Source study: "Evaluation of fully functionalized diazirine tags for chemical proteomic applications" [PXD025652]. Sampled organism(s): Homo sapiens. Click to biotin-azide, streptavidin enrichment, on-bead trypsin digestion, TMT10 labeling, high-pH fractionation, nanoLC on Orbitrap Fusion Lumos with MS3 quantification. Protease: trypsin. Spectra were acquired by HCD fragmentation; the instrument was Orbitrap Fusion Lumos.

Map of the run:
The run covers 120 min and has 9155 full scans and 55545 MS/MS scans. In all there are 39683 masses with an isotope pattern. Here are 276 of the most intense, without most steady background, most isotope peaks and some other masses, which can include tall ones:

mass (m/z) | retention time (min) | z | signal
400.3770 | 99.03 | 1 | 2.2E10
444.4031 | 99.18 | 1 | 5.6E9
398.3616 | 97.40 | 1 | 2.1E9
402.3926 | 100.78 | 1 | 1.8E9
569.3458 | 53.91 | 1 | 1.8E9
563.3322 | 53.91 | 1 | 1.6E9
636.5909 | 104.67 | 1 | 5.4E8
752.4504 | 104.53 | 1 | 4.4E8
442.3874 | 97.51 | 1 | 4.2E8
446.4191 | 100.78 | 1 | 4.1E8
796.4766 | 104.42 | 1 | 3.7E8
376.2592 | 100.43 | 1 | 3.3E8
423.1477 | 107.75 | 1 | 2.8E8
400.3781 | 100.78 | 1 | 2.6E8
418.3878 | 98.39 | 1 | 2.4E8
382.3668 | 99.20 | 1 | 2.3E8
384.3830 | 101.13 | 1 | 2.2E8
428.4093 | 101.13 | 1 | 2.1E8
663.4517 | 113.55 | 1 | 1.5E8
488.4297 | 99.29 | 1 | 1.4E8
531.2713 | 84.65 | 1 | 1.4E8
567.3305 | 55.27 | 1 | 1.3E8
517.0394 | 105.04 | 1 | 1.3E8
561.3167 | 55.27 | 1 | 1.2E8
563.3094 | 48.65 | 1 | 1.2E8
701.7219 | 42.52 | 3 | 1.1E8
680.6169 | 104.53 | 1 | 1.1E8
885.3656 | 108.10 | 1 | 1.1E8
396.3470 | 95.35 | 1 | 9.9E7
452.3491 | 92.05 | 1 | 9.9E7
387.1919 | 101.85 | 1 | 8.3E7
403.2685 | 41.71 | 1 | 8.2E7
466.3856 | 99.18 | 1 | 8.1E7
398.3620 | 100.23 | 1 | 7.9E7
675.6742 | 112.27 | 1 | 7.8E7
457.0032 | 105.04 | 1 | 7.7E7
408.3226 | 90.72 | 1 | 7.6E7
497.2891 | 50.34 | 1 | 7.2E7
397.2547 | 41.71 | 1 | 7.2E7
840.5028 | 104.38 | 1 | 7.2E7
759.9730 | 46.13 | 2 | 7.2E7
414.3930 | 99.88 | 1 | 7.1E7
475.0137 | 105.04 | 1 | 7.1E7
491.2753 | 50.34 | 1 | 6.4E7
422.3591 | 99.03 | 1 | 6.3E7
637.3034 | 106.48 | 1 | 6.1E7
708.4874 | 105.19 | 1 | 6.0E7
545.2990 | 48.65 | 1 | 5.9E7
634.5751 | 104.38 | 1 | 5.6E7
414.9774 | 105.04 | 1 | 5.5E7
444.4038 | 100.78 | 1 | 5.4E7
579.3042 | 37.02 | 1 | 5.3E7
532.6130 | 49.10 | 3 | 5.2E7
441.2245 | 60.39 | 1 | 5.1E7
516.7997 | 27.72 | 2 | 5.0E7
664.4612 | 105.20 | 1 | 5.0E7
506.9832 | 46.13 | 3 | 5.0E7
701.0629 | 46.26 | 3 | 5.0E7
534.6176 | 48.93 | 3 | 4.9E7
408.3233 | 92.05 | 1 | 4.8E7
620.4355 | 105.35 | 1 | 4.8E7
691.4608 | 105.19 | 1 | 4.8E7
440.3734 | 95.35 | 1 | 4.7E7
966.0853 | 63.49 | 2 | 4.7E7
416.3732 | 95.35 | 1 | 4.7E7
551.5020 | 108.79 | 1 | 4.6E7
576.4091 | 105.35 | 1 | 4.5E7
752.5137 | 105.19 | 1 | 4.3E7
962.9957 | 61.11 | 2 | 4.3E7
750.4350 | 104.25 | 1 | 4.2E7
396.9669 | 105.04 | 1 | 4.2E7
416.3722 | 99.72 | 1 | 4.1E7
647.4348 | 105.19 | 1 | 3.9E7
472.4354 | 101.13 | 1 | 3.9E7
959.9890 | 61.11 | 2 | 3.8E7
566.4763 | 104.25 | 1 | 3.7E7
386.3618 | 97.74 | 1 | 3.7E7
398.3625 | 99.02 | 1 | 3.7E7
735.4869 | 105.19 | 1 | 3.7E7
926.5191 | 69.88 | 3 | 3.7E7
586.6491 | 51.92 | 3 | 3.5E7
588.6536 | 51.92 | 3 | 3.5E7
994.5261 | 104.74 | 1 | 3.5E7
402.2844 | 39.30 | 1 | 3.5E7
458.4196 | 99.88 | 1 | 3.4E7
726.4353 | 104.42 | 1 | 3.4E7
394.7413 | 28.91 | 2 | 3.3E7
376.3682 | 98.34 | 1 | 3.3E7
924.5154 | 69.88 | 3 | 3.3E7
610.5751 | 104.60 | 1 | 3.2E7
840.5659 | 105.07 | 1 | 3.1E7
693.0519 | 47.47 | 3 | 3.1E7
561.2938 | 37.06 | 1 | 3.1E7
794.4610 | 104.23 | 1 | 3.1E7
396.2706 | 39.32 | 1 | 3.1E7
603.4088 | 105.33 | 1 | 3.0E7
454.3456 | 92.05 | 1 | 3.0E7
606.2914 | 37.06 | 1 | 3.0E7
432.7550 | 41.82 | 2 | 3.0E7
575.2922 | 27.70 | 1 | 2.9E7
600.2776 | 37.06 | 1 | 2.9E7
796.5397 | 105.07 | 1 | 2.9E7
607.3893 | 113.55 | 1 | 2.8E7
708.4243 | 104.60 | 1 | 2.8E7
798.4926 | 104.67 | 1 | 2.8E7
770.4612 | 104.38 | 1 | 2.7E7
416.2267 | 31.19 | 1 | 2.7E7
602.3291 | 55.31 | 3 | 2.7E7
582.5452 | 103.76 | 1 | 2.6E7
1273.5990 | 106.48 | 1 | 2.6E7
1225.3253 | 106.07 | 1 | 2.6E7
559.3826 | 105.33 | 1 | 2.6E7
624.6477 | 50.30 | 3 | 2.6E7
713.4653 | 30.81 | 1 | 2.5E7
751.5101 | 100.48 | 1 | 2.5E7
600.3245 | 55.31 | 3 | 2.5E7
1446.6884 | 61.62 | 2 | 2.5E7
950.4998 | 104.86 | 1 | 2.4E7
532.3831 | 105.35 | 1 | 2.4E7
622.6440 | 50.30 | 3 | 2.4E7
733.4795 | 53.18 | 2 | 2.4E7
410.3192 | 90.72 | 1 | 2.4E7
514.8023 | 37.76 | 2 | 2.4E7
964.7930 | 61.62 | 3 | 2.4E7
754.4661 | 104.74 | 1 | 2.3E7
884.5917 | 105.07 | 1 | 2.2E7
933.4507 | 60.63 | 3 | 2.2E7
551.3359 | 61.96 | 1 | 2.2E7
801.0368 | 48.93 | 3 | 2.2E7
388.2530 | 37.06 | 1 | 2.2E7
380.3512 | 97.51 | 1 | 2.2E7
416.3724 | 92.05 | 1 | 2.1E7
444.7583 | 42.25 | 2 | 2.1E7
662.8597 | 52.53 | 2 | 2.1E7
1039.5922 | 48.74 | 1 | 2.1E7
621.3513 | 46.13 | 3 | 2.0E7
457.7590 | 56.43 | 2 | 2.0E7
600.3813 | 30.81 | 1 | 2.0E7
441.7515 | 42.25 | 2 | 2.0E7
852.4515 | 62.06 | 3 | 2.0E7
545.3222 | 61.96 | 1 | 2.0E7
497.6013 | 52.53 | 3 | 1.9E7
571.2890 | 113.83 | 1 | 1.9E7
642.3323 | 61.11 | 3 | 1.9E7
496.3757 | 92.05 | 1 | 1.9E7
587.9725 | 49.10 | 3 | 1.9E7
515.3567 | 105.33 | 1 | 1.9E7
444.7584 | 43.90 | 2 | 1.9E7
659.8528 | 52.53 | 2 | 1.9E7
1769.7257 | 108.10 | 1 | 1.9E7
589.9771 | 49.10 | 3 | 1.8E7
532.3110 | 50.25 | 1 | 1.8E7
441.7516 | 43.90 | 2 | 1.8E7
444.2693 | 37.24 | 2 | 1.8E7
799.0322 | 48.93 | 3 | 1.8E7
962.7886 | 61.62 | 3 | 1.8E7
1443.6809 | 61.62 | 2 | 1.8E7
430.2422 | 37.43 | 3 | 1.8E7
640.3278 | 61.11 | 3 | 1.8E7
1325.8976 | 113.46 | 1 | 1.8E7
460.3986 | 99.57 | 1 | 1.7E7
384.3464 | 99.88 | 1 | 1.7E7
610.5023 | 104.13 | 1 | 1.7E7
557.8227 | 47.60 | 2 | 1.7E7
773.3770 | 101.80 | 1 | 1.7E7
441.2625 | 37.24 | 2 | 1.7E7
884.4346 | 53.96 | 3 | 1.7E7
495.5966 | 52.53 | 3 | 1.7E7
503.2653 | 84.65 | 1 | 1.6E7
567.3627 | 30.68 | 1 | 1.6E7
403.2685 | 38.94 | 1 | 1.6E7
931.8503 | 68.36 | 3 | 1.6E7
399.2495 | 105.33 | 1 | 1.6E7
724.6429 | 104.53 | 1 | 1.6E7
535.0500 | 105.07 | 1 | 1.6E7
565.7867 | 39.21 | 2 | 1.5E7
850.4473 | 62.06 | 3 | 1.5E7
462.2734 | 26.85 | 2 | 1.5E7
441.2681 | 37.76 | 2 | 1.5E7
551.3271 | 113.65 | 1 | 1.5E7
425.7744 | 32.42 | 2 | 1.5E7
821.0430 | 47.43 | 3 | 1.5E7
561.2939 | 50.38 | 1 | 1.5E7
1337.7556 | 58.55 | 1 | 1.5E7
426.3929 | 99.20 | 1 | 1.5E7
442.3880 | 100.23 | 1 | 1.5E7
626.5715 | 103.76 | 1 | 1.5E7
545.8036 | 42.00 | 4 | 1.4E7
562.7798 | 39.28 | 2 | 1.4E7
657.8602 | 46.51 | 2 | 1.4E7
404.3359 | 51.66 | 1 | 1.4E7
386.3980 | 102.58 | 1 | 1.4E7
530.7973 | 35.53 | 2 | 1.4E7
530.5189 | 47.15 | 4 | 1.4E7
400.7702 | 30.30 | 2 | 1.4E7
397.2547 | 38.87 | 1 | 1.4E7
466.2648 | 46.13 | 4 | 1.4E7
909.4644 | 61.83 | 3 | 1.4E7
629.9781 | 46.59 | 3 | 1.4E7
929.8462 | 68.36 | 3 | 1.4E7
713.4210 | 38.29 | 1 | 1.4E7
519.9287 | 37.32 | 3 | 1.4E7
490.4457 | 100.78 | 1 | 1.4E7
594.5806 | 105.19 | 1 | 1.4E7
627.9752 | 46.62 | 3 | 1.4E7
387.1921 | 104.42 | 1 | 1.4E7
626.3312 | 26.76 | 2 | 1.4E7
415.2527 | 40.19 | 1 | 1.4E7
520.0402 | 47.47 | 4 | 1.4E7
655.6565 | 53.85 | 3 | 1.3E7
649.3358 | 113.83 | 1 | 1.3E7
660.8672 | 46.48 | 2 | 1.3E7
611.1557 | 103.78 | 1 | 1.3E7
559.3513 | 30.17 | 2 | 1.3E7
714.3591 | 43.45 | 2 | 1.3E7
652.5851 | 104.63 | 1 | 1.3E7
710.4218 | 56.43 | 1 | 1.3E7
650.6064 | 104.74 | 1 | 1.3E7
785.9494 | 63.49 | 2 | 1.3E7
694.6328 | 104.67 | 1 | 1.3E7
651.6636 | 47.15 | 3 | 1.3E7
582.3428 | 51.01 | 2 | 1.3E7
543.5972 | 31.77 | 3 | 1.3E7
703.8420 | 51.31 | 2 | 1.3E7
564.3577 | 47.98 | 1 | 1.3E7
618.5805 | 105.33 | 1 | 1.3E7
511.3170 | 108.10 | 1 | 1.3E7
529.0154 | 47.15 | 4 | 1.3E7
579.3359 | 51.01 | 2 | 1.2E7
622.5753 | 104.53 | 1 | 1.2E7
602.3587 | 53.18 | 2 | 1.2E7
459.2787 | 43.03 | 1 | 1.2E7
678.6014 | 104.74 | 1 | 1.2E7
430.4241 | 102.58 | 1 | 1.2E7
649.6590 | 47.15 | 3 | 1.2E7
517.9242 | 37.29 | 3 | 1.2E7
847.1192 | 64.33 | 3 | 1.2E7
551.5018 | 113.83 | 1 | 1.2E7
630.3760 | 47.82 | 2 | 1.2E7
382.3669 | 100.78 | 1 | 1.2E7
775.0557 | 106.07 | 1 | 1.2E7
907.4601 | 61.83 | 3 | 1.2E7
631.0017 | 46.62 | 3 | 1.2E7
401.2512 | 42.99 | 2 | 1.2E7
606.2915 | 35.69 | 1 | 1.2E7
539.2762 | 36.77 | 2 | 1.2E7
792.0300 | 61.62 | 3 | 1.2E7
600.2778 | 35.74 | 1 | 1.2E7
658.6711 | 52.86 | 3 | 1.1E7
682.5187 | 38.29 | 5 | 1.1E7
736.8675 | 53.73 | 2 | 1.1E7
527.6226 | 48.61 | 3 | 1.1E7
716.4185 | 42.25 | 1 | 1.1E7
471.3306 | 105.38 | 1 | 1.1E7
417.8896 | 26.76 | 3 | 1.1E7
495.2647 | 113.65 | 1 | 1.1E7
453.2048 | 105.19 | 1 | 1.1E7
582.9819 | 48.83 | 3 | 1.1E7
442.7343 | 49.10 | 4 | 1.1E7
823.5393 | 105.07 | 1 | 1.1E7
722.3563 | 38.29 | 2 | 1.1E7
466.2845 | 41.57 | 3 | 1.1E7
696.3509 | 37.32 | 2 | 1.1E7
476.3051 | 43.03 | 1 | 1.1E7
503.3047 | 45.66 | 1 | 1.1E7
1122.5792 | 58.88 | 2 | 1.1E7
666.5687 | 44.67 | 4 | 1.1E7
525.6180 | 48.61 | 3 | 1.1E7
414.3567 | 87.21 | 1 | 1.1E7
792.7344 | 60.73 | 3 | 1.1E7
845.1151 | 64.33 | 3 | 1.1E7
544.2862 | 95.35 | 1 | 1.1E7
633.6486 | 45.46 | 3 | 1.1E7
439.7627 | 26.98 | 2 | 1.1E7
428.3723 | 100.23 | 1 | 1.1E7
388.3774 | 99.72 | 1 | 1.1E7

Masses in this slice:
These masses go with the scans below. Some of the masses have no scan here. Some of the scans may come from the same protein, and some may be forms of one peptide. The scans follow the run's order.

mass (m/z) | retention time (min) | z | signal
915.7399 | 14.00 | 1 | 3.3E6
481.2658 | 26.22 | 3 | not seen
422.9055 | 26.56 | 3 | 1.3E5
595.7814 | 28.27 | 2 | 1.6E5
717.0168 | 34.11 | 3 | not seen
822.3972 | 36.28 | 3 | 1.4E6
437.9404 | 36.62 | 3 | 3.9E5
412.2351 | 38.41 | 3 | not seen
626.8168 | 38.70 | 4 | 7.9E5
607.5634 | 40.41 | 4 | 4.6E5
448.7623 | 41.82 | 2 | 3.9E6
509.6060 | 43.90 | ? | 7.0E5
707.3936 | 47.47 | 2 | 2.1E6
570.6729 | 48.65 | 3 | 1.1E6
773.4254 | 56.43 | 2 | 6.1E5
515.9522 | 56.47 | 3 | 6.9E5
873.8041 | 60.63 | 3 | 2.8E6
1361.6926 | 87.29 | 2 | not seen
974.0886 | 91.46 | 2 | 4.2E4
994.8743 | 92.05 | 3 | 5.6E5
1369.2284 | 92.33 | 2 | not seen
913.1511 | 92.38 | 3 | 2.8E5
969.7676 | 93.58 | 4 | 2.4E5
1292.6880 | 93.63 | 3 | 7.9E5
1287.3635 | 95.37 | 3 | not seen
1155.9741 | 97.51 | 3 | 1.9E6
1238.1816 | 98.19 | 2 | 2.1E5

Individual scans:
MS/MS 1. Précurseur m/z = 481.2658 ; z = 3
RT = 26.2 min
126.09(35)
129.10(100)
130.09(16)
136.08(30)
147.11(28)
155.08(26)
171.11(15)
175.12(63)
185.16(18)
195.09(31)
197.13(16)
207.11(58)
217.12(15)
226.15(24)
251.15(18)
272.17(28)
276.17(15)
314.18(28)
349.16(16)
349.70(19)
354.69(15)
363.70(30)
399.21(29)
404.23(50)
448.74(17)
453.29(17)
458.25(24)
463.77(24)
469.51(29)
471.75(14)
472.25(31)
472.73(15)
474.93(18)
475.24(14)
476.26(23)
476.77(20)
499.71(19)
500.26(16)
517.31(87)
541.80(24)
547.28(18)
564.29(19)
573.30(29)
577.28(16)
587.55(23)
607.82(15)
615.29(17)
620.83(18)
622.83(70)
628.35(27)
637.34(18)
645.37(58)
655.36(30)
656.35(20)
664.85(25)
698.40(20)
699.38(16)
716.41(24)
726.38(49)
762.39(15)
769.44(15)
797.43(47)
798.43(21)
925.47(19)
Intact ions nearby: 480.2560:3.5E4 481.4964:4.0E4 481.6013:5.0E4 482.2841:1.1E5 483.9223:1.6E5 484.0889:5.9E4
Top candidate: LNRPSSAAQLQTR
Est. probability: 99%
Source protein: Unconventional myosin-XIX (MYO19, Q96H55)
Annotated peaks:
- 517.31: y(4)
- 175.12: y(1)
- 645.37: y(5)
- 404.23: y(3)
- 726.38: b(7)
- 797.43: b(8)
- 472.25: y(9)-18(2+)
- 363.70: b(7)(2+)
- 655.36: b(6)
- 399.21: b(8)(2+)
- 314.18: y(5)-18(2+)
- 628.35: y(5)-17
- 664.85: y(12)(2+)
- 716.41: y(6)
- 656.35: y(12)-17(2+)
- 698.40: y(6)-18
- 349.70: y(6)-18(2+)
- 925.47: b(9)
- 637.34: b(6)-18
- 699.38: y(6)-17
- 769.44: y(7)-18
- 472.73: y(9)-17(2+)
- 276.17: y(2)
- 354.69: b(7)-18(2+)

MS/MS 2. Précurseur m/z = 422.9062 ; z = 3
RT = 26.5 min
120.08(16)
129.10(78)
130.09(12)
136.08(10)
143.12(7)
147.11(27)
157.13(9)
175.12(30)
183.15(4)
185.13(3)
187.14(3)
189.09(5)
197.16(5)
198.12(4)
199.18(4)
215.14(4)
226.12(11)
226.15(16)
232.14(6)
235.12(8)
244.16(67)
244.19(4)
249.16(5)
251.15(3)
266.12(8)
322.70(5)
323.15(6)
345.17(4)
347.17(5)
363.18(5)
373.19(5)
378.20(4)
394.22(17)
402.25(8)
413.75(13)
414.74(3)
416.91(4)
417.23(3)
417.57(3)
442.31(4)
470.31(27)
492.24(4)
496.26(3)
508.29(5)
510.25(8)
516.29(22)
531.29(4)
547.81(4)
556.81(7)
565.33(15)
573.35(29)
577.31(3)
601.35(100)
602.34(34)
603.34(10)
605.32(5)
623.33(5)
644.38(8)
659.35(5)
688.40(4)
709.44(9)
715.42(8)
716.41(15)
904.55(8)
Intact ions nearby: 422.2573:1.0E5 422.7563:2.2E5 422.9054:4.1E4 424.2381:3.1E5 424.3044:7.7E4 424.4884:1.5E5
Top candidate: HPQFLKNQVR
Est. probability: 99%
Source protein: Lathosterol oxidase (SC5D, O75845)
Annotated peaks:
- 175.12: y(1)
- 516.29: y(4)
- 120.08: imm(F)
- 565.33: y(9)(2+)
- 402.25: y(3)
- 510.25: b(4)
- 644.38: y(5)
- 904.55: y(7)
- 235.12: b(2)
- 556.81: y(9)-17(2+)
- 623.33: b(5)
- 508.29: y(8)-17(2+)
- 322.70: y(5)(2+)
- 363.18: b(3)
- 373.19: int. PQF
- 605.32: b(5)-18
- 492.24: b(4)-18
- 345.17: b(3)-18
- 416.91: parent-18(3+)
- 417.23: parent-17(3+)

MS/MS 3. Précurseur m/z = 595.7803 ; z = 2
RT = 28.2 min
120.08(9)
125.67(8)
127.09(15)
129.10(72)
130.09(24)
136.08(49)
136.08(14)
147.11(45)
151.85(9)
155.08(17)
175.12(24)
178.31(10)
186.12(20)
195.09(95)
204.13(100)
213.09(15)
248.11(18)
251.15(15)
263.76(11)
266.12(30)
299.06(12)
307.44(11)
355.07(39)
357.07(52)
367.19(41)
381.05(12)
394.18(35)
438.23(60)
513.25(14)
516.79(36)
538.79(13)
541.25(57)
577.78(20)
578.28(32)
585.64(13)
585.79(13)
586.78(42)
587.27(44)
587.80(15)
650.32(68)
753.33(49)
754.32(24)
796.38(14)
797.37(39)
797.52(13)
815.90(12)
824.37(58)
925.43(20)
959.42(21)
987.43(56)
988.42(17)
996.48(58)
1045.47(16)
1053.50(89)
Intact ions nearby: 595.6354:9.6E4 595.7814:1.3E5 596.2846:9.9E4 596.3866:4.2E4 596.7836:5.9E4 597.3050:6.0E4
Top candidate: HGAQFPDAYGK
Est. probability: 99%
Source protein: Transmembrane protein 256 (TMEM256, Q8N2U0)
Annotated peaks:
- 204.13: y(2)
- 195.09: b(2)
- 1053.50: y(10)
- 129.10: y(1)-18
- 650.32: y(6)
- 438.23: y(4)
- 824.37: b(8)
- 996.48: y(9)
- 541.25: b(5)
- 987.43: b(9)
- 136.08: imm(Y)
- 753.33: b(7)
- 147.11: y(1)
- 587.27: parent-17(2+)
- 586.78: parent-18(2+)
- 367.19: y(3)
- 797.37: y(7)
- 394.18: b(4)
- 266.12: b(3)
- 130.09: y(1)-17
- 925.43: y(8)
- 186.12: y(2)-18
- 248.11: b(3)-18
- 213.09: int. PD
- 513.25: a(5)
- 120.08: imm(F)

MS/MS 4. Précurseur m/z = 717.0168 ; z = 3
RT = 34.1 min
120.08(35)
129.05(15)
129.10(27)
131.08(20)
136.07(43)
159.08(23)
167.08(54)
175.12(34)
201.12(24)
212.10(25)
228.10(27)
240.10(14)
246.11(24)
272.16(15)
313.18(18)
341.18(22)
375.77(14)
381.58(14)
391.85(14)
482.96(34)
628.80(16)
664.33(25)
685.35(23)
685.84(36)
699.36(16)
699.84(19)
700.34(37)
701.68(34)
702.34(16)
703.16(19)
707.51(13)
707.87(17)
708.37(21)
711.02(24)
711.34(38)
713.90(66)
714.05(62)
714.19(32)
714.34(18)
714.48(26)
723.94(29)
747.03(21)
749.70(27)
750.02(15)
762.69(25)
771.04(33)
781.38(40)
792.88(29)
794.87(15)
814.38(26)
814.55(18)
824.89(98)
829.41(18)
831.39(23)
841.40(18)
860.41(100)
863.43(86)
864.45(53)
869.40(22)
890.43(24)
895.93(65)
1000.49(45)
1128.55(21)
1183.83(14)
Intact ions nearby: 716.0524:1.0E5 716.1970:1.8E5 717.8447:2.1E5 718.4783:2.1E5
Top candidate: SASLAASYAAQQHPQAAASYR
Est. probability: 99%
Source protein: RNA-binding protein 14 (RBM14, Q96PK6)
Annotated peaks:
- 860.41: y(16)(2+)
- 824.89: y(15)(2+)
- 863.43: y(8)
- 895.93: y(17)(2+)
- 1000.49: y(9)
- 136.07: imm(Y)
- 781.38: y(14)(2+)
- 711.34: parent-17(3+)
- 175.12: y(1)
- 228.10: b(3)-18
- 664.33: y(12)(2+)
- 711.02: parent-18(3+)
- 246.11: b(3)
- 159.08: b(2)
- 341.18: b(4)-18
- 1128.55: y(10)
- 131.08: a(2)
- 699.84: y(13)(2+)
- 628.80: y(11)(2+)
- 272.16: int. ASL

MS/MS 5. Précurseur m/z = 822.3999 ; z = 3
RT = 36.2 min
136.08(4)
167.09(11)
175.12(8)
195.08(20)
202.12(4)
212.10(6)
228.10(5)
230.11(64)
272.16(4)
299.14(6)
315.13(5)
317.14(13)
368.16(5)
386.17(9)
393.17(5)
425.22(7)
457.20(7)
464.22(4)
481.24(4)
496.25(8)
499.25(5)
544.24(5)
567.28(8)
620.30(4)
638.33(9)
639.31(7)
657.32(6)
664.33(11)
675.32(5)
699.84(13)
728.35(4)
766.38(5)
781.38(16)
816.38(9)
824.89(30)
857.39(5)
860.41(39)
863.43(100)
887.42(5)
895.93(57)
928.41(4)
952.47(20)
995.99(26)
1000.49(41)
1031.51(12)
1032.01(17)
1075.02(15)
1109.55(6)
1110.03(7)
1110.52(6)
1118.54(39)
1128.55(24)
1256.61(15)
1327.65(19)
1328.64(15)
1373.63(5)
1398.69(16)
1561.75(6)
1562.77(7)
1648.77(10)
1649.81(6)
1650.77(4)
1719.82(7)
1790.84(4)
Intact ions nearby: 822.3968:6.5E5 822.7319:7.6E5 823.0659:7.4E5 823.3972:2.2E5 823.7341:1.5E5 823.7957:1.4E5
Against scan 4, the neutral mass is about 316.15 Da heavier. Recurring here: that scan's y(9), y(10), y(12)(2+), y(13)(2+), y(14)(2+), y(15)(2+), y(16)(2+) and y(17)(2+).
Top candidate: TQSSASLAASYAAQQHPQAAASYR
Est. probability: 99%
Source protein: RNA-binding protein 14 (RBM14, Q96PK6)
Annotated peaks:
- 863.43: y(8)
- 230.11: b(2)
- 895.93: y(17)(2+)
- 1000.49: y(9)
- 860.41: y(16)(2+)
- 1118.54: y(22)(2+)
- 824.89: y(15)(2+)
- 995.99: y(19)(2+)
- 1128.55: y(10)
- 952.47: y(18)(2+)
- 1327.65: y(12)
- 1032.01: y(20)(2+)+i
- 1398.69: y(13)
- 781.38: y(14)(2+)
- 1256.61: y(11)
- 1075.02: y(21)(2+)
- 317.14: b(3)
- 699.84: y(13)(2+)
- 1031.51: y(20)(2+)
- 664.33: y(12)(2+)
- 1648.77: y(15)
- 638.33: y(6)
- 816.38: parent-18(3+)
- 386.17: b(4)-18
- 496.25: y(4)
- 175.12: y(1)
- 567.28: y(5)
- 1110.03: y(22)-17(2+)
- 1562.77: y(14)+i
- 1719.82: y(16)
- 457.20: b(5)-18
- 425.22: y(3)
- 1561.75: y(14)
- 212.10: b(2)-18
- 657.32: b(7)-18
- 299.14: b(3)-18
- 393.17: int. AASY
- 887.42: b(10)-17
- 766.38: y(7)
- 675.32: b(7)
- 544.24: b(6)-18
- 272.16: int. ASL
- 202.12: a(2)
- 136.08: imm(Y)
- 1790.84: y(17)
- 728.35: b(8)-18
- 620.30: y(11)-17(2+)

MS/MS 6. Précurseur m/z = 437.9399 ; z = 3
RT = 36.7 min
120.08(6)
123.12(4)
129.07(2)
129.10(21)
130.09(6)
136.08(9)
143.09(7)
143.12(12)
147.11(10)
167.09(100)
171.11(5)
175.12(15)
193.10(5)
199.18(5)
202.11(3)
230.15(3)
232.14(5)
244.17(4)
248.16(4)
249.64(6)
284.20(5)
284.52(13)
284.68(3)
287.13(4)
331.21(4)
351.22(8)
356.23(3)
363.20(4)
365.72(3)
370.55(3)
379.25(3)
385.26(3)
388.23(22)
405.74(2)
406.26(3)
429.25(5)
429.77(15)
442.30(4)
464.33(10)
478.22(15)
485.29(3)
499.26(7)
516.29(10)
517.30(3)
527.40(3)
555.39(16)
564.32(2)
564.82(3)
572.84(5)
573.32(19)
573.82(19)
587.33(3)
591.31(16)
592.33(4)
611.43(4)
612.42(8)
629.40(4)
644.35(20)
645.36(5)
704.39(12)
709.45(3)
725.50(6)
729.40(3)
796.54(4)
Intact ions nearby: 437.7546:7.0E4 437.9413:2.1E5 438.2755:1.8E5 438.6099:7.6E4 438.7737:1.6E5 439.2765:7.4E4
Top candidate: KTLVLIGAQGVGR
Est. probability: 99%
Source protein: Protein PALS2 (PALS2, Q9NZW5) (or a close relative)
Annotated peaks:
- 388.23: y(4)
- 644.35: y(7)
- 555.39: b(5)
- 175.12: y(1)
- 516.29: y(5)
- 499.26: y(5)-17
- 725.50: b(7)
- 284.20: int. LIG
- 232.14: y(2)
- 442.30: b(4)
- 331.21: y(3)
- 796.54: b(8)
- 587.33: y(6)
- 230.15: b(2)
- 485.29: y(10)(2+)

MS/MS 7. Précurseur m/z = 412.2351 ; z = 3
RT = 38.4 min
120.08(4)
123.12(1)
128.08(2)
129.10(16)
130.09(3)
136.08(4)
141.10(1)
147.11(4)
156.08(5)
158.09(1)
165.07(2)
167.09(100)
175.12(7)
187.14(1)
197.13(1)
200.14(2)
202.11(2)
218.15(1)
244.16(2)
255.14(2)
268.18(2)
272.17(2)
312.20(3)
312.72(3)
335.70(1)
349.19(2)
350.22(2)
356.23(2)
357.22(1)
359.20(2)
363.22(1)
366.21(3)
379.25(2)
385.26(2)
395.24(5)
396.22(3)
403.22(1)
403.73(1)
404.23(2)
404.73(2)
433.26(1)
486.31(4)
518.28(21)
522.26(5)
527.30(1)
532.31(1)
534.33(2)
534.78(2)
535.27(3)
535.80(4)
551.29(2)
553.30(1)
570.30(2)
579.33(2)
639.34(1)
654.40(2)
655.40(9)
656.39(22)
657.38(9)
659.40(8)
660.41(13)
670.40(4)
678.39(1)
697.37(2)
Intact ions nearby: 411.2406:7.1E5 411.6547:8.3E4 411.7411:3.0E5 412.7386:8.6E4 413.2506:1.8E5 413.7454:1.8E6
Top candidate: no reliable match

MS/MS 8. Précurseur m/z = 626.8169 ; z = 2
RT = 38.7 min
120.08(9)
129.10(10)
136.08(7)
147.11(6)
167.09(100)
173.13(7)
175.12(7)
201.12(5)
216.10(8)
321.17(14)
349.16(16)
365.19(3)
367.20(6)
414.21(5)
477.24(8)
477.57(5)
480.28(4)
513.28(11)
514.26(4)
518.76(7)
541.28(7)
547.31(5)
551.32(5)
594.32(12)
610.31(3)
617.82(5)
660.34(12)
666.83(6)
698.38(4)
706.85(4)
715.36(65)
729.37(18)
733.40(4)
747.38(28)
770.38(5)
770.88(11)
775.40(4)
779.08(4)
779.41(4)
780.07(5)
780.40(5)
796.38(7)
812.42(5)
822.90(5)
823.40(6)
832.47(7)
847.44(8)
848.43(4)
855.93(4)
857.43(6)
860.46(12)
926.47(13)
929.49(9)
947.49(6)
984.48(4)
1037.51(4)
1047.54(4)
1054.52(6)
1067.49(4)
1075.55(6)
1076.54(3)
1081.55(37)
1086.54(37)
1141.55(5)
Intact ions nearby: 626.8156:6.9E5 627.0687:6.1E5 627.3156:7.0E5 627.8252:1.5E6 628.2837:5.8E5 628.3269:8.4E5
Top candidate: no confident match

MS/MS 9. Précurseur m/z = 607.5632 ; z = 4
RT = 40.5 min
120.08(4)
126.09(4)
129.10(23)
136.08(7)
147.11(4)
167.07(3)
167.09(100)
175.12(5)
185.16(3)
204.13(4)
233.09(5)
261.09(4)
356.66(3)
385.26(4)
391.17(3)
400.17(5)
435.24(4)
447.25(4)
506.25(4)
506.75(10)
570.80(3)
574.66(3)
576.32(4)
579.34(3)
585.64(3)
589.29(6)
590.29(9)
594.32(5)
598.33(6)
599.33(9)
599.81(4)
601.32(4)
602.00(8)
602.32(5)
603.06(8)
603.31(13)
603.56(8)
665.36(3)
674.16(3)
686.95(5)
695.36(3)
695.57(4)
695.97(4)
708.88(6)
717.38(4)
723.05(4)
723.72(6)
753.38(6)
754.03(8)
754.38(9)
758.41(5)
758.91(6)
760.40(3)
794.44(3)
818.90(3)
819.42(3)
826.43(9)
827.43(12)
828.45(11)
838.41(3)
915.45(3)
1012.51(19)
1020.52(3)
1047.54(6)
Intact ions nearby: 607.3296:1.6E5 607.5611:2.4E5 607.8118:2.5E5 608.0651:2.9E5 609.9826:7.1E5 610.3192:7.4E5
Top candidate: MEKGEHSIVYLKPSYAFGSVGK
Est. probability: 99%
Source protein: Peptidyl-prolyl cis-trans isomerase FKBP4 (FKBP4, Q02790)
Annotated peaks:
- 129.10: y(1)-18
- 1012.51: y(10)
- 603.31: parent-17(4+)
- 506.75: y(10)(2+)
- 603.56: parent-17(4+)+i
- 603.06: parent-18(4+)
- 136.08: imm(Y)
- 708.88: y(13)(2+)
- 758.91: y(14)(2+)+i
- 758.41: y(14)(2+)
- 233.09: a(2)
- 594.32: y(6)
- 400.17: b(7)(2+)
- 147.11: y(1)
- 506.25: b(9)(2+)
- 447.25: y(5)
- 120.08: imm(F)
- 261.09: b(2)
- 723.05: y(20)(3+)
- 204.13: y(2)
- 576.32: y(6)-18
- 391.17: b(7)-18(2+)
- 915.45: y(9)
- 356.66: b(6)(2+)
- 665.36: y(7)

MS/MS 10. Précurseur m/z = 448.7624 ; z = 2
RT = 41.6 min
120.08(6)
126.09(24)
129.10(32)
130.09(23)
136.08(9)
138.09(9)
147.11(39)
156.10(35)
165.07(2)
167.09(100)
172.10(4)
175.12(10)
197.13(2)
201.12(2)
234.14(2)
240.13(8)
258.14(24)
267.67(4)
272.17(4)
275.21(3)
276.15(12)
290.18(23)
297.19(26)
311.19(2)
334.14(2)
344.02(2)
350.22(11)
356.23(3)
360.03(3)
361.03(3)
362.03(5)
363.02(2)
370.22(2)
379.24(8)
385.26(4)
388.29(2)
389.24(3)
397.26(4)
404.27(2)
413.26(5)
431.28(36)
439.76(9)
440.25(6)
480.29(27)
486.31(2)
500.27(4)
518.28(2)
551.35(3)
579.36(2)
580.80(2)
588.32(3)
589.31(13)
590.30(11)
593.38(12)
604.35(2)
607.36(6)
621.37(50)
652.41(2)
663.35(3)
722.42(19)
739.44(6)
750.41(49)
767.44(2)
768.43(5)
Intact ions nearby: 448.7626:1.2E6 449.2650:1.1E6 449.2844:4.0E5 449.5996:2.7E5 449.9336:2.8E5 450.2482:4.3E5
Top candidate: KIHELEK
Est. probability: 40%
Runners-up: KLHELEK, probability 40%
The I/L forms fit the peaks equally well.
Source protein: Girdin (CCDC88A, Q3V6T2) (or a close relative), if the peptide is right
Annotated peaks (best match):
- 621.37: b(5)
- 750.41: b(6)
- 147.11: y(1)
- 129.10: y(1)-18
- 258.14: y(2)-18
- 130.09: y(1)-17
- 722.42: a(6)
- 593.38: a(5)
- 276.15: y(2)
- 439.76: parent-18(2+)
- 379.24: b(3)
- 440.25: parent-17(2+)
- 768.43: y(6)
- 500.27: y(4)-18
- 389.24: y(3)
- 604.35: b(5)-17
- 311.19: b(5)(2+)
- 518.28: y(4)

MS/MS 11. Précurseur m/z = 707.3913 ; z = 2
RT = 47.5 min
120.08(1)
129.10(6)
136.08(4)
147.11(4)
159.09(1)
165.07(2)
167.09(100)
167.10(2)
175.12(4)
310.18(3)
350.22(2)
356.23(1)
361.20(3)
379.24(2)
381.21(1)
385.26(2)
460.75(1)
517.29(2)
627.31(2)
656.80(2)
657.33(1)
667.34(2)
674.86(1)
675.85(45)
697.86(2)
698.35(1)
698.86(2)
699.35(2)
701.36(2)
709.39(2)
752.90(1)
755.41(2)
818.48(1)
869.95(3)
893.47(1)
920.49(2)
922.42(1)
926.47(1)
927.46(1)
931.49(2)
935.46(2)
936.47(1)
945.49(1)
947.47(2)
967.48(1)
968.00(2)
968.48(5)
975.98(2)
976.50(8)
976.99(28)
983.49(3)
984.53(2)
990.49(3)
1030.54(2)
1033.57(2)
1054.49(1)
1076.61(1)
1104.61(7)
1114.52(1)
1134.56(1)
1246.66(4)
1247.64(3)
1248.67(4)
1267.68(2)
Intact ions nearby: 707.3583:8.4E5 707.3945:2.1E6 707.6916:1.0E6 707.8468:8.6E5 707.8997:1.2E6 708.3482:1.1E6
Top candidate: LNRPDLPNLAYK
Est. probability: 80%
Source protein: Palmitoyl-protein thioesterase ABHD10, mitochondrial (ABHD10, Q9NUJ1), if the peptide is right
Annotated peaks:
- 1104.61: b(10)
- 129.10: y(1)-18
- 136.08: imm(Y)
- 147.11: y(1)
- 310.18: y(2)
- 709.39: b(6)
- 517.29: b(9)(2+)
- 1267.68: b(11)
- 1033.57: b(9)
- 920.49: b(8)
- 1030.54: y(9)
- 1076.61: a(10)
- 381.21: y(3)
- 818.48: y(7)
- 460.75: b(8)(2+)

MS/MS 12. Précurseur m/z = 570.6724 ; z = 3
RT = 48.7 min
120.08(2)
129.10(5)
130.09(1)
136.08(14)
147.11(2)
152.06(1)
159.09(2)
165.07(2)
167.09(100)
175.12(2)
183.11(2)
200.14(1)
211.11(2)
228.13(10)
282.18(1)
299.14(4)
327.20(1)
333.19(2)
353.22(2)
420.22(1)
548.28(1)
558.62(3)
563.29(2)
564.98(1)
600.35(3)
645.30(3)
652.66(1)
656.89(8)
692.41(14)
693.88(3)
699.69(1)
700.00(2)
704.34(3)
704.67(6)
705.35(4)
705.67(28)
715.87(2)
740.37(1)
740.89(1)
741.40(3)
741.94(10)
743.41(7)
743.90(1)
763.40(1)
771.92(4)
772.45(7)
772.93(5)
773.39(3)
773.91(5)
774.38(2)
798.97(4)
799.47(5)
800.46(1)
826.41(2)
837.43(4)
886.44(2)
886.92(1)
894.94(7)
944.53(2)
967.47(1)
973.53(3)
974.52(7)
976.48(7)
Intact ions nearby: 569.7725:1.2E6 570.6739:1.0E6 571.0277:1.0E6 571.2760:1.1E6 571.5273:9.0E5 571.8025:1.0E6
Top candidate: LNVAIVRPSIVGASWK
Est. probability: 99%
Source protein: Fatty acyl-CoA reductase 1 (FAR1, Q8WVX9)
Annotated peaks:
- 692.41: y(13)(2+)
- 228.13: b(2)
- 741.94: y(14)(2+)
- 656.89: y(12)(2+)
- 743.41: y(7)-17
- 129.10: y(1)-18
- 799.47: y(15)(2+)+i
- 798.97: y(15)(2+)
- 600.35: y(11)(2+)
- 159.09: imm(W)
- 211.11: b(2)-17
- 147.11: y(1)
- 944.53: y(9)
- 333.19: y(2)
- 327.20: b(3)
- 200.14: a(2)
- 130.09: y(1)-17
- 420.22: y(3)
- 548.28: y(5)

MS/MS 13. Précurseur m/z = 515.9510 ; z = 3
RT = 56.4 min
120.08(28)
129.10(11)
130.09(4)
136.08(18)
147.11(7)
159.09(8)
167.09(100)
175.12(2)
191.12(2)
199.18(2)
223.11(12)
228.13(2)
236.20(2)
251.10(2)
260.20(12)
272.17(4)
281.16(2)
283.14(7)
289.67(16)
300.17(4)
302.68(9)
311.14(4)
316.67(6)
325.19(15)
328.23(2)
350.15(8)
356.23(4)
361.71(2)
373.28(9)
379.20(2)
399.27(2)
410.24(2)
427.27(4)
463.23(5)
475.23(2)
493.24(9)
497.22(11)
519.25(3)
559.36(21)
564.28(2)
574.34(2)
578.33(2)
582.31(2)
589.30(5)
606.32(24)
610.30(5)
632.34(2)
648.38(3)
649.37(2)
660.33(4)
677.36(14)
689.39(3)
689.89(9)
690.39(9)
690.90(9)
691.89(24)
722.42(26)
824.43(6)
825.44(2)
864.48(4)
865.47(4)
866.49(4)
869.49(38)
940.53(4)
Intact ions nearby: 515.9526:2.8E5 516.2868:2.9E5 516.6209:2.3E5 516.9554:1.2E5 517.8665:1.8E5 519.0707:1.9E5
Top candidate: SYKNLAFYWILK
Est. probability: 99%
Source protein: Retinoid-inducible serine carboxypeptidase (SCPEP1, Q9HB40)
Annotated peaks:
- 869.49: y(6)
- 120.08: imm(F)
- 722.42: y(5)
- 606.32: b(5)
- 559.36: y(4)
- 136.08: imm(Y)
- 677.36: b(6)
- 223.11: a(2)
- 260.20: y(2)
- 129.10: y(1)-18
- 497.22: int. FYW
- 493.24: b(4)
- 373.28: y(3)
- 350.15: int. YW
- 159.09: imm(W)
- 147.11: y(1)
- 283.14: int. FY-28
- 824.43: b(7)
- 610.30: int. FYWI
- 463.23: int. YWI
- 589.30: b(5)-17
- 300.17: int. WI
- 427.27: int. KNLA
- 272.17: int. WI-28
- 311.14: int. FY
- 660.33: b(6)-17
- 940.53: y(7)
- 130.09: y(1)-17
- 356.23: int. KNL
- 648.38: y(10)(2+)
- 361.71: y(5)(2+)
- 251.10: b(2)
- 379.20: b(3)
- 228.13: int. NL
- 649.37: a(6)
- 578.33: a(5)
- 475.23: b(4)-18

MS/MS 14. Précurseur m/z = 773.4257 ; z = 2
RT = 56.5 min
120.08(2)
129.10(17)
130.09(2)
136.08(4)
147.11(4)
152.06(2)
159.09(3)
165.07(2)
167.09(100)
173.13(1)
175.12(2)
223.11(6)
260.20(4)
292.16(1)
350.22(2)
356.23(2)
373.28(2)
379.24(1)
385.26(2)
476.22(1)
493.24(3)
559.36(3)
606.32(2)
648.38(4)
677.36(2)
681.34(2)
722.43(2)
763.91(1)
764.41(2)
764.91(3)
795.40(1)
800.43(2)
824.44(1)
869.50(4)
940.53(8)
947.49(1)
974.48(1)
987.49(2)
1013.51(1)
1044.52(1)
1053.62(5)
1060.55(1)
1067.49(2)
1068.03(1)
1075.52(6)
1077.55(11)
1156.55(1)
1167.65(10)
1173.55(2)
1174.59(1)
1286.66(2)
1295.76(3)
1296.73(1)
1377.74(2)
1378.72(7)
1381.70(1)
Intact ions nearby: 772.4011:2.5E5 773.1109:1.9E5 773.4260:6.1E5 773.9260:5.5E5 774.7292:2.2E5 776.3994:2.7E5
The same neutral mass as scan 13, at another charge and at about the same time. Shared peaks include that scan's y(1), y(2), y(3), y(4), y(5), y(6), y(7) and y(10)(2+).
Top candidate: SYKNLAFYWILK
Est. probability: 99%
Source protein: Retinoid-inducible serine carboxypeptidase (SCPEP1, Q9HB40)
Annotated peaks:
- 129.10: y(1)-18
- 1167.65: y(9)
- 940.53: y(7)
- 223.11: a(2)
- 1053.62: y(8)
- 260.20: y(2)
- 648.38: y(10)(2+)
- 147.11: y(1)
- 136.08: imm(Y)
- 869.50: y(6)
- 764.91: parent-17(2+)
- 493.24: b(4)
- 1295.76: y(10)
- 559.36: y(4)
- 159.09: imm(W)
- 606.32: b(5)
- 987.49: b(8)
- 722.43: y(5)
- 130.09: y(1)-17
- 120.08: imm(F)
- 373.28: y(3)
- 677.36: b(6)
- 1286.66: b(10)
- 356.23: int. KNL
- 476.22: b(4)-17
- 824.44: b(7)
- 1156.55: b(9)-17

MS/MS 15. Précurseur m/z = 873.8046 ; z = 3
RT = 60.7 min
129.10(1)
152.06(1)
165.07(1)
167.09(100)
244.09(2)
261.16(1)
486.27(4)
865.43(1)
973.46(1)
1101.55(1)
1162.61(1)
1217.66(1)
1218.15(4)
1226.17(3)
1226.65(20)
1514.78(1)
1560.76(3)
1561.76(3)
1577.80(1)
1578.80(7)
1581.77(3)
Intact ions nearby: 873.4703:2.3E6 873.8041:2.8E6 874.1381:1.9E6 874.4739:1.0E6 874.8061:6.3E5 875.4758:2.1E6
Top candidate: MATLKDQLIYNLLKEEQTPQNK selected as M+1
Est. probability: 55%
Source protein: L-lactate dehydrogenase A chain (LDHA, P00338), if the peptide is right
Annotated peaks:
- 486.27: y(4)
- 129.10: y(1)-18
- 973.46: y(8)
- 261.16: y(2)
- 1101.55: y(9)

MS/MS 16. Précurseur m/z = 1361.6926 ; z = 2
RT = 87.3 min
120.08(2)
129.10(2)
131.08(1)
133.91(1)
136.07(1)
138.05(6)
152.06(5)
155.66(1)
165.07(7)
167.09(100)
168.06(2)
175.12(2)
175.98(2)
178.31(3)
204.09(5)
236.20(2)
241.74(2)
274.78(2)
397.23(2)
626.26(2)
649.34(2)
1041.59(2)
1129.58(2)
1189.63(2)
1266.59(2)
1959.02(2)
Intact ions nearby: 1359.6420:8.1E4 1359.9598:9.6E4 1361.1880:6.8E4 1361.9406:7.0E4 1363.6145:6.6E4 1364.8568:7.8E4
Top candidate: no confident match

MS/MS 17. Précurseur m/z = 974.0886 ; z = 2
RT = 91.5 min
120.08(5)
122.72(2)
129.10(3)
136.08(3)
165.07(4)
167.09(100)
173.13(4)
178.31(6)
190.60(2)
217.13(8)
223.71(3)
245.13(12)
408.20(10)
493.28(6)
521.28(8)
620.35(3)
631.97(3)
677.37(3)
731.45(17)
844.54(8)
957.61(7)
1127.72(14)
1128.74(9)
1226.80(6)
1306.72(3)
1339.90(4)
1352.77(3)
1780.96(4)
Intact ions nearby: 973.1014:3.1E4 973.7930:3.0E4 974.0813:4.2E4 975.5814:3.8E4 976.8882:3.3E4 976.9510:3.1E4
Top candidate: TVPFYLVGLLLPLLNFK
Est. probability: 90%
Source protein: Neutral amino acid transporter 9 (SLC38A9, Q8NBW4)
Annotated peaks:
- 731.45: y(6)
- 1127.72: y(10)
- 408.20: int. PFY
- 521.28: int. PFYL
- 844.54: y(7)
- 957.61: y(8)
- 1226.80: y(11)
- 120.08: imm(F)
- 173.13: a(2)
- 1339.90: y(12)
- 677.37: int. PFYLVG
- 136.08: imm(Y)
- 620.35: int. PFYLV
- 129.10: y(1)-18

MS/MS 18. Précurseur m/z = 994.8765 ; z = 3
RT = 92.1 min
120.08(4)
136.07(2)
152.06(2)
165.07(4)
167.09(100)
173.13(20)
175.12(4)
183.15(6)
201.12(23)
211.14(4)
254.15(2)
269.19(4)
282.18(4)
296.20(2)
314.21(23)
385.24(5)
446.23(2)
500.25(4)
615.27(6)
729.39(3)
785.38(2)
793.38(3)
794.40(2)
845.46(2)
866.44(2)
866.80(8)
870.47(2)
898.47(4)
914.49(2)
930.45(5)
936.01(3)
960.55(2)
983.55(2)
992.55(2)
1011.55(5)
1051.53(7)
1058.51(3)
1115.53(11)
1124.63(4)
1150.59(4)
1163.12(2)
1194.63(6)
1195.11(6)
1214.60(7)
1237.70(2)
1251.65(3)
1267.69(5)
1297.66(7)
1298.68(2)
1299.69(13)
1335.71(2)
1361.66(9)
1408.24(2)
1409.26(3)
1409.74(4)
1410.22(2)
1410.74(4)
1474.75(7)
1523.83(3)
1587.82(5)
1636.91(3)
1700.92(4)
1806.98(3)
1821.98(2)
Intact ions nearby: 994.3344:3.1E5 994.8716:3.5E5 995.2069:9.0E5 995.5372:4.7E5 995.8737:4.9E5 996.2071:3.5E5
Top candidate: SILAPLAW(diox)DLGLLLLFVGQHSLM(ox)AAER
Est. probability: 85%
Source protein: Nurim (NRM, Q8IXM6)
Annotated peaks:
- 201.12: b(2)
- 314.21: b(3)
- 173.13: a(2)
- 1299.69: y(23)(2+)
- 1115.53: y(10)
- 1361.66: y(12)
- 1297.66: y(12)-64
- 1474.75: y(13)
- 1051.53: y(10)-64
- 1214.60: y(11)
- 1194.63: y(21)(2+)
- 183.15: int. PL-28
- 615.27: int. PLAW(diox)D
- 1587.82: y(14)
- 930.45: y(8)
- 385.24: b(4)
- 1267.69: y(23)-64(2+)
- 211.14: int. PL
- 1700.92: y(15)
- 1410.74: y(13)-64
- 282.18: int. LAP
- 1150.59: y(20)-17(2+)
- 175.12: y(1)
- 500.25: int. PLAW(diox)
- 120.08: imm(F)
- 1523.83: y(14)-64
- 936.01: y(17)(2+)
- 793.38: y(7)
- 729.39: y(7)-64
- 1636.91: y(15)-64
- 1058.51: y(9)
- 794.40: y(14)(2+)
- 446.23: y(4)
- 983.55: y(18)-18(2+)
- 992.55: y(18)(2+)
- 296.20: b(3)-18

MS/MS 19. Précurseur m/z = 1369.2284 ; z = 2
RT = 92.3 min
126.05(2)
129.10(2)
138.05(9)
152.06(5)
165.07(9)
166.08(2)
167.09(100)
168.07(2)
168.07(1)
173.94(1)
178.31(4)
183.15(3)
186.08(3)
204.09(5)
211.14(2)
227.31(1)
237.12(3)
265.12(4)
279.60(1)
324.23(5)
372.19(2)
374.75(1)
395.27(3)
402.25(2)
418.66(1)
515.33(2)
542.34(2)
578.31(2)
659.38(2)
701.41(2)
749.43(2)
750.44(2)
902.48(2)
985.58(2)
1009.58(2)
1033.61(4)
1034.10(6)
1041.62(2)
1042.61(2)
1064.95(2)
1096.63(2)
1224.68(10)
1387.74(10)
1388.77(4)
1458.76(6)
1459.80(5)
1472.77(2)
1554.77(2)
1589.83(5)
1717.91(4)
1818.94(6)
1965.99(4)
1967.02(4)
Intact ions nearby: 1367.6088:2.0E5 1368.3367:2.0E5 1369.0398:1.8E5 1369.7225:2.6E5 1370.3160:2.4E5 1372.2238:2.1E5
Top candidate: TYIPILAFTQMAYGASFLSFLGGIR
Est. probability: 98%
Source protein: Transmembrane protein 69 (TMEM69, Q5SWH9)
Annotated peaks:
- 1224.68: y(12)
- 1387.74: y(13)
- 1458.76: y(14)
- 1818.94: y(17)
- 324.23: int. IPI
- 1589.83: y(15)
- 265.12: b(2)
- 1965.99: y(18)
- 395.27: int. PILA
- 237.12: a(2)
- 749.43: y(7)
- 515.33: y(5)
- 1009.58: y(9)
- 402.25: y(4)
- 1096.63: y(10)
- 542.34: int. PILAF

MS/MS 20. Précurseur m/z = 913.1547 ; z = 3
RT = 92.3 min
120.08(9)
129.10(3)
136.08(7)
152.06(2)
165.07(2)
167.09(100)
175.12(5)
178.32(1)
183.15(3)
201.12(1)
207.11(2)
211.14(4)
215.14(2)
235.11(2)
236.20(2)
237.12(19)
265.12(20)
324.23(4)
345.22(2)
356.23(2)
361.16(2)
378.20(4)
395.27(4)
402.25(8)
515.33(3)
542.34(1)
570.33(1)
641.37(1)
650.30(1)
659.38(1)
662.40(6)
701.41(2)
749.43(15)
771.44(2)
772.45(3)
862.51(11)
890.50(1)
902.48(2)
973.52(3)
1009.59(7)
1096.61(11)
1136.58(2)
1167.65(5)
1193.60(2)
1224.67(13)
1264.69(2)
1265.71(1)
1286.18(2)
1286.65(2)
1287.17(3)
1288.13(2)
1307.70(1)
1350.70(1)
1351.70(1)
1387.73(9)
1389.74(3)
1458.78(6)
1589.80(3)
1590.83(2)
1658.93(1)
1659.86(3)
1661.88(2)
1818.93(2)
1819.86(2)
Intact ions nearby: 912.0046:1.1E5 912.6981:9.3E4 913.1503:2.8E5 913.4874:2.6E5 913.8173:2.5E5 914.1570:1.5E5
The same neutral mass as scan 19, at another charge and at about the same time. Shared peaks include that scan's y(7), y(9), y(10), y(12), y(13), y(14), y(15) and y(17).
Top candidate: TYIPILAFTQMAYGASFLSFLGGIR
Est. probability: 99%
Source protein: Transmembrane protein 69 (TMEM69, Q5SWH9)
Annotated peaks:
- 265.12: b(2)
- 237.12: a(2)
- 749.43: y(7)
- 1224.67: y(12)
- 1096.61: y(10)
- 862.51: y(8)
- 1387.73: y(13)
- 120.08: imm(F)
- 402.25: y(4)
- 136.08: imm(Y)
- 1009.59: y(9)
- 662.40: y(6)
- 1458.78: y(14)
- 175.12: y(1)
- 1167.65: y(11)
- 211.14: int. IP
- 324.23: int. IPI
- 378.20: b(3)
- 395.27: int. PILA
- 515.33: y(5)
- 1589.80: y(15)
- 183.15: int. IP-28
- 772.45: b(7)
- 345.22: y(3)
- 701.41: b(6)
- 207.11: int. AY-28
- 1818.93: y(17)
- 235.11: int. AY
- 361.16: int. TQM
- 1351.70: b(12)+i
- 570.33: b(5)-18
- 201.12: int. LS
- 542.34: int. PILAF
- 1350.70: b(12)

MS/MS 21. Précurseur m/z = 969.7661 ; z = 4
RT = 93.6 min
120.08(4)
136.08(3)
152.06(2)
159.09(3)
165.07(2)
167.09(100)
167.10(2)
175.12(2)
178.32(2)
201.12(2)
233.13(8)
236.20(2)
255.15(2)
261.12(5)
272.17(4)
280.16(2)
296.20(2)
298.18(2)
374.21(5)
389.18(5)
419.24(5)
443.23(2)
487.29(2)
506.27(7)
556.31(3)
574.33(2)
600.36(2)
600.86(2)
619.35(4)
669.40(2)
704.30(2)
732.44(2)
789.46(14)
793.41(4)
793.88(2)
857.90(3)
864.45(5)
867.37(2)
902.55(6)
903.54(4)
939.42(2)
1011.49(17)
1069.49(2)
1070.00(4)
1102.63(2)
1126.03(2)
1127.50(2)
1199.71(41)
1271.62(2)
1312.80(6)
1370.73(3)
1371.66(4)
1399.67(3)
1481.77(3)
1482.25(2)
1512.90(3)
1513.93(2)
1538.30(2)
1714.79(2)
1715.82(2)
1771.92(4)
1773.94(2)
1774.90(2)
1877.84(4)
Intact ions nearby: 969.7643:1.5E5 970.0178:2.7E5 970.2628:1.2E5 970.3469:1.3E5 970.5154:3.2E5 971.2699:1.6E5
Top candidate: LLSHDQVAM(ox)PYQWEYPYLLSILPSLLGLLSFPR
Est. probability: 99%
Source protein: Protein jagunal homolog 1 (JAGN1, Q8N5M9)
Annotated peaks:
- 1199.71: y(11)
- 1011.49: b(9)
- 789.46: y(7)
- 233.13: int. PY-28
- 506.27: y(4)
- 902.55: y(8)
- 1312.80: y(12)
- 864.45: b(8)
- 419.24: y(3)
- 389.18: int. PYQ
- 261.12: int. PY
- 374.21: int. PYL
- 619.35: y(5)
- 793.41: b(7)
- 120.08: imm(F)
- 1877.84: b(15)
- 272.17: y(2)
- 1070.00: b(17)(2+)+i
- 136.08: imm(Y)
- 1399.67: b(12)
- 159.09: imm(W)
- 1512.90: y(14)
- 857.90: b(14)(2+)
- 732.44: y(6)
- 867.37: int. PYQWEY
- 175.12: y(1)
- 1069.49: b(17)(2+)
- 1126.03: b(18)(2+)
- 298.18: int. LPS
- 487.29: int. PYLL
- 600.86: y(11)(2+)+i
- 939.42: b(15)(2+)
- 704.30: int. PYQWE
- 280.16: int. LPS-18
- 296.20: b(3)-18
- 600.36: y(11)(2+)
- 1714.79: b(14)
- 1271.62: b(11)
- 255.15: y(2)-17
- 574.33: int. PYLLS
- 201.12: int. LS

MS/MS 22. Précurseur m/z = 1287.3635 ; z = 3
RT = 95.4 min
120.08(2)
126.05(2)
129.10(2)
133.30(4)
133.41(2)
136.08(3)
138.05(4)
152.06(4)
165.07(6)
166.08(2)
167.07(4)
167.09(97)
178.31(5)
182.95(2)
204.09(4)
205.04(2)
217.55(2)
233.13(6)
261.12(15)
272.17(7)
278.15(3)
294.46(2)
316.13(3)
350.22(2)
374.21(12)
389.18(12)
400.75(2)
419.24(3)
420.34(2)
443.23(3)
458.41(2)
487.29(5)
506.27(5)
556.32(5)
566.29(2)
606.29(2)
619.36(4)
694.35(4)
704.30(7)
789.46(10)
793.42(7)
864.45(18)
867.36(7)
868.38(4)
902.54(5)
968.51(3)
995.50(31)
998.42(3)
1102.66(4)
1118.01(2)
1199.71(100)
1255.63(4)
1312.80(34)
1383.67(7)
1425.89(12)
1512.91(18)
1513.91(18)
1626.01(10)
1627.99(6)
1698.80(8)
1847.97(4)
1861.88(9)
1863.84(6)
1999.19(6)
Against scan 21, the neutral mass is about 15.97 Da lighter. The peaks in common include that scan's y(3), y(4), y(5), y(7), y(8), y(11), y(12) and y(14). Moved by the same mass: scan 21's b(11) to 1255.63, b(12) to 1383.67, b(14) to 1698.80, b(15) to 1861.88.
Top candidate: LLSHDQVAMPYQWEYPYLLSILPSLLGLLSFPR
Est. probability: 90%
Source protein: Protein jagunal homolog 1 (JAGN1, Q8N5M9)
Annotated peaks:
- 1199.71: y(11)
- 1312.80: y(12)
- 995.50: b(9)
- 1513.91: y(14)+i
- 1512.91: y(14)
- 864.45: b(8)
- 261.12: int. PY
- 1425.89: y(13)
- 389.18: int. PYQ
- 374.21: int. PYL
- 789.46: y(7)
- 1626.01: y(15)
- 1861.88: b(15)
- 1698.80: b(14)
- 867.36: int. PYQWEY
- 793.42: b(7)
- 1383.67: b(12)
- 272.17: y(2)
- 1999.19: y(18)
- 233.13: int. PY-28
- 487.29: int. PYLL
- 902.54: y(8)
- 506.27: y(4)
- 619.36: y(5)
- 1255.63: b(11)
- 1102.66: y(10)
- 694.35: b(6)
- 316.13: int. WE
- 136.08: imm(Y)
- 419.24: y(3)
- 566.29: b(5)
- 120.08: imm(F)

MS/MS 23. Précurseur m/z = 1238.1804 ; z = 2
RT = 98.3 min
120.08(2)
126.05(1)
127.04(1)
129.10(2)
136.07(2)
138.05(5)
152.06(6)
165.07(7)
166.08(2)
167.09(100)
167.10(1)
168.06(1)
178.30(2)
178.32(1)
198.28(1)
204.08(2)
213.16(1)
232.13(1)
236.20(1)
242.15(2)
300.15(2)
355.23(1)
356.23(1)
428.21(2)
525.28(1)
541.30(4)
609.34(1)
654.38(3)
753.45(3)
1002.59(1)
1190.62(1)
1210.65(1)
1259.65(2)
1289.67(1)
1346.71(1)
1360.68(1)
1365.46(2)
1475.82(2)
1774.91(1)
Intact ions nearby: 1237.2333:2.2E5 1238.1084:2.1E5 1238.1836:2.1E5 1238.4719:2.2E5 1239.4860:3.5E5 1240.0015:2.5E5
Top candidate: ADIQLLVYTIDDLIDKLSTIVN
Est. probability: 90%
Source protein: Palmitoyl-protein thioesterase ABHD10, mitochondrial (ABHD10, Q9NUJ1)
Annotated peaks:
- 541.30: b(5)
- 654.38: b(6)
- 753.45: b(7)
- 428.21: b(4)
- 136.07: imm(Y)
- 300.15: b(3)
- 1360.68: b(12)
- 232.13: y(2)
- 1002.59: y(9)

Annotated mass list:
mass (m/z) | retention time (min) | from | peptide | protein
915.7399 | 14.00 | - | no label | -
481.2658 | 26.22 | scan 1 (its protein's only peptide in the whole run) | LNRPSSAAQLQTR | MYO19 (rests on one peptide)
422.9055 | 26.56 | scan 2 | HPQFLKNQVR | SC5D
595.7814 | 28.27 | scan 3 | HGAQFPDAYGK | TMEM256
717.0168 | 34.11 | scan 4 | SASLAASYAAQQHPQAAASYR | RBM14
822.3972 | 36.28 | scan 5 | TQSSASLAASYAAQQHPQAAASYR | RBM14
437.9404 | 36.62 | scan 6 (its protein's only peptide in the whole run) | KTLVLIGAQGVGR | PALS2 (or a close relative) (rests on one peptide)
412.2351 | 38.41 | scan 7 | no label | -
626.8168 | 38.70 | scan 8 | no label | -
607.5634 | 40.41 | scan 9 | MEKGEHSIVYLKPSYAFGSVGK | FKBP4
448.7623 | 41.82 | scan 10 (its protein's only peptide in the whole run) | KIHELEK (only a guess) | CCDC88A (or a close relative), if the peptide is right (rests on one peptide)
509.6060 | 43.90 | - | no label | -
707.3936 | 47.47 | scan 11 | LNRPDLPNLAYK (uncertain) | ABHD10, if the peptide is right
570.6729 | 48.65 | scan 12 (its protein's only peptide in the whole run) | LNVAIVRPSIVGASWK | FAR1 (rests on one peptide)
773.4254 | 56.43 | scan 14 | SYKNLAFYWILK | SCPEP1
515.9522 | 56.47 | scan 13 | SYKNLAFYWILK | SCPEP1
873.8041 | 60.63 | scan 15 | MATLKDQLIYNLLKEEQTPQNK selected as M+1 (uncertain) | LDHA, if the peptide is right
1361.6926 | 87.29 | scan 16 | no label | -
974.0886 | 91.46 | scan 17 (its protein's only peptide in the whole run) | TVPFYLVGLLLPLLNFK | SLC38A9 (rests on one peptide)
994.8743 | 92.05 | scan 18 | SILAPLAW(diox)DLGLLLLFVGQHSLM(ox)AAER | NRM
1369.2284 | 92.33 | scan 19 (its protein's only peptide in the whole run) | TYIPILAFTQMAYGASFLSFLGGIR | TMEM69 (rests on one peptide)
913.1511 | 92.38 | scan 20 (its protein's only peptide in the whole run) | TYIPILAFTQMAYGASFLSFLGGIR | TMEM69 (rests on one peptide)
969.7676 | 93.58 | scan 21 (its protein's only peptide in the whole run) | LLSHDQVAM(ox)PYQWEYPYLLSILPSLLGLLSFPR | JAGN1 (rests on one peptide)
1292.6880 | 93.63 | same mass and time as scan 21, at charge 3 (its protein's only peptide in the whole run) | LLSHDQVAM(ox)PYQWEYPYLLSILPSLLGLLSFPR | JAGN1 (rests on one peptide)
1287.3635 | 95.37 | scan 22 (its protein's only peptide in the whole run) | LLSHDQVAMPYQWEYPYLLSILPSLLGLLSFPR | JAGN1 (rests on one peptide)
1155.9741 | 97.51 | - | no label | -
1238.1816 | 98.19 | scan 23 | ADIQLLVYTIDDLIDKLSTIVN | ABHD10

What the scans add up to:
- Scans 4 and 5: 2 peptides of RNA-binding protein 14 (RBM14, Q96PK6). These scans cover residues 518-541 of its 669 residues.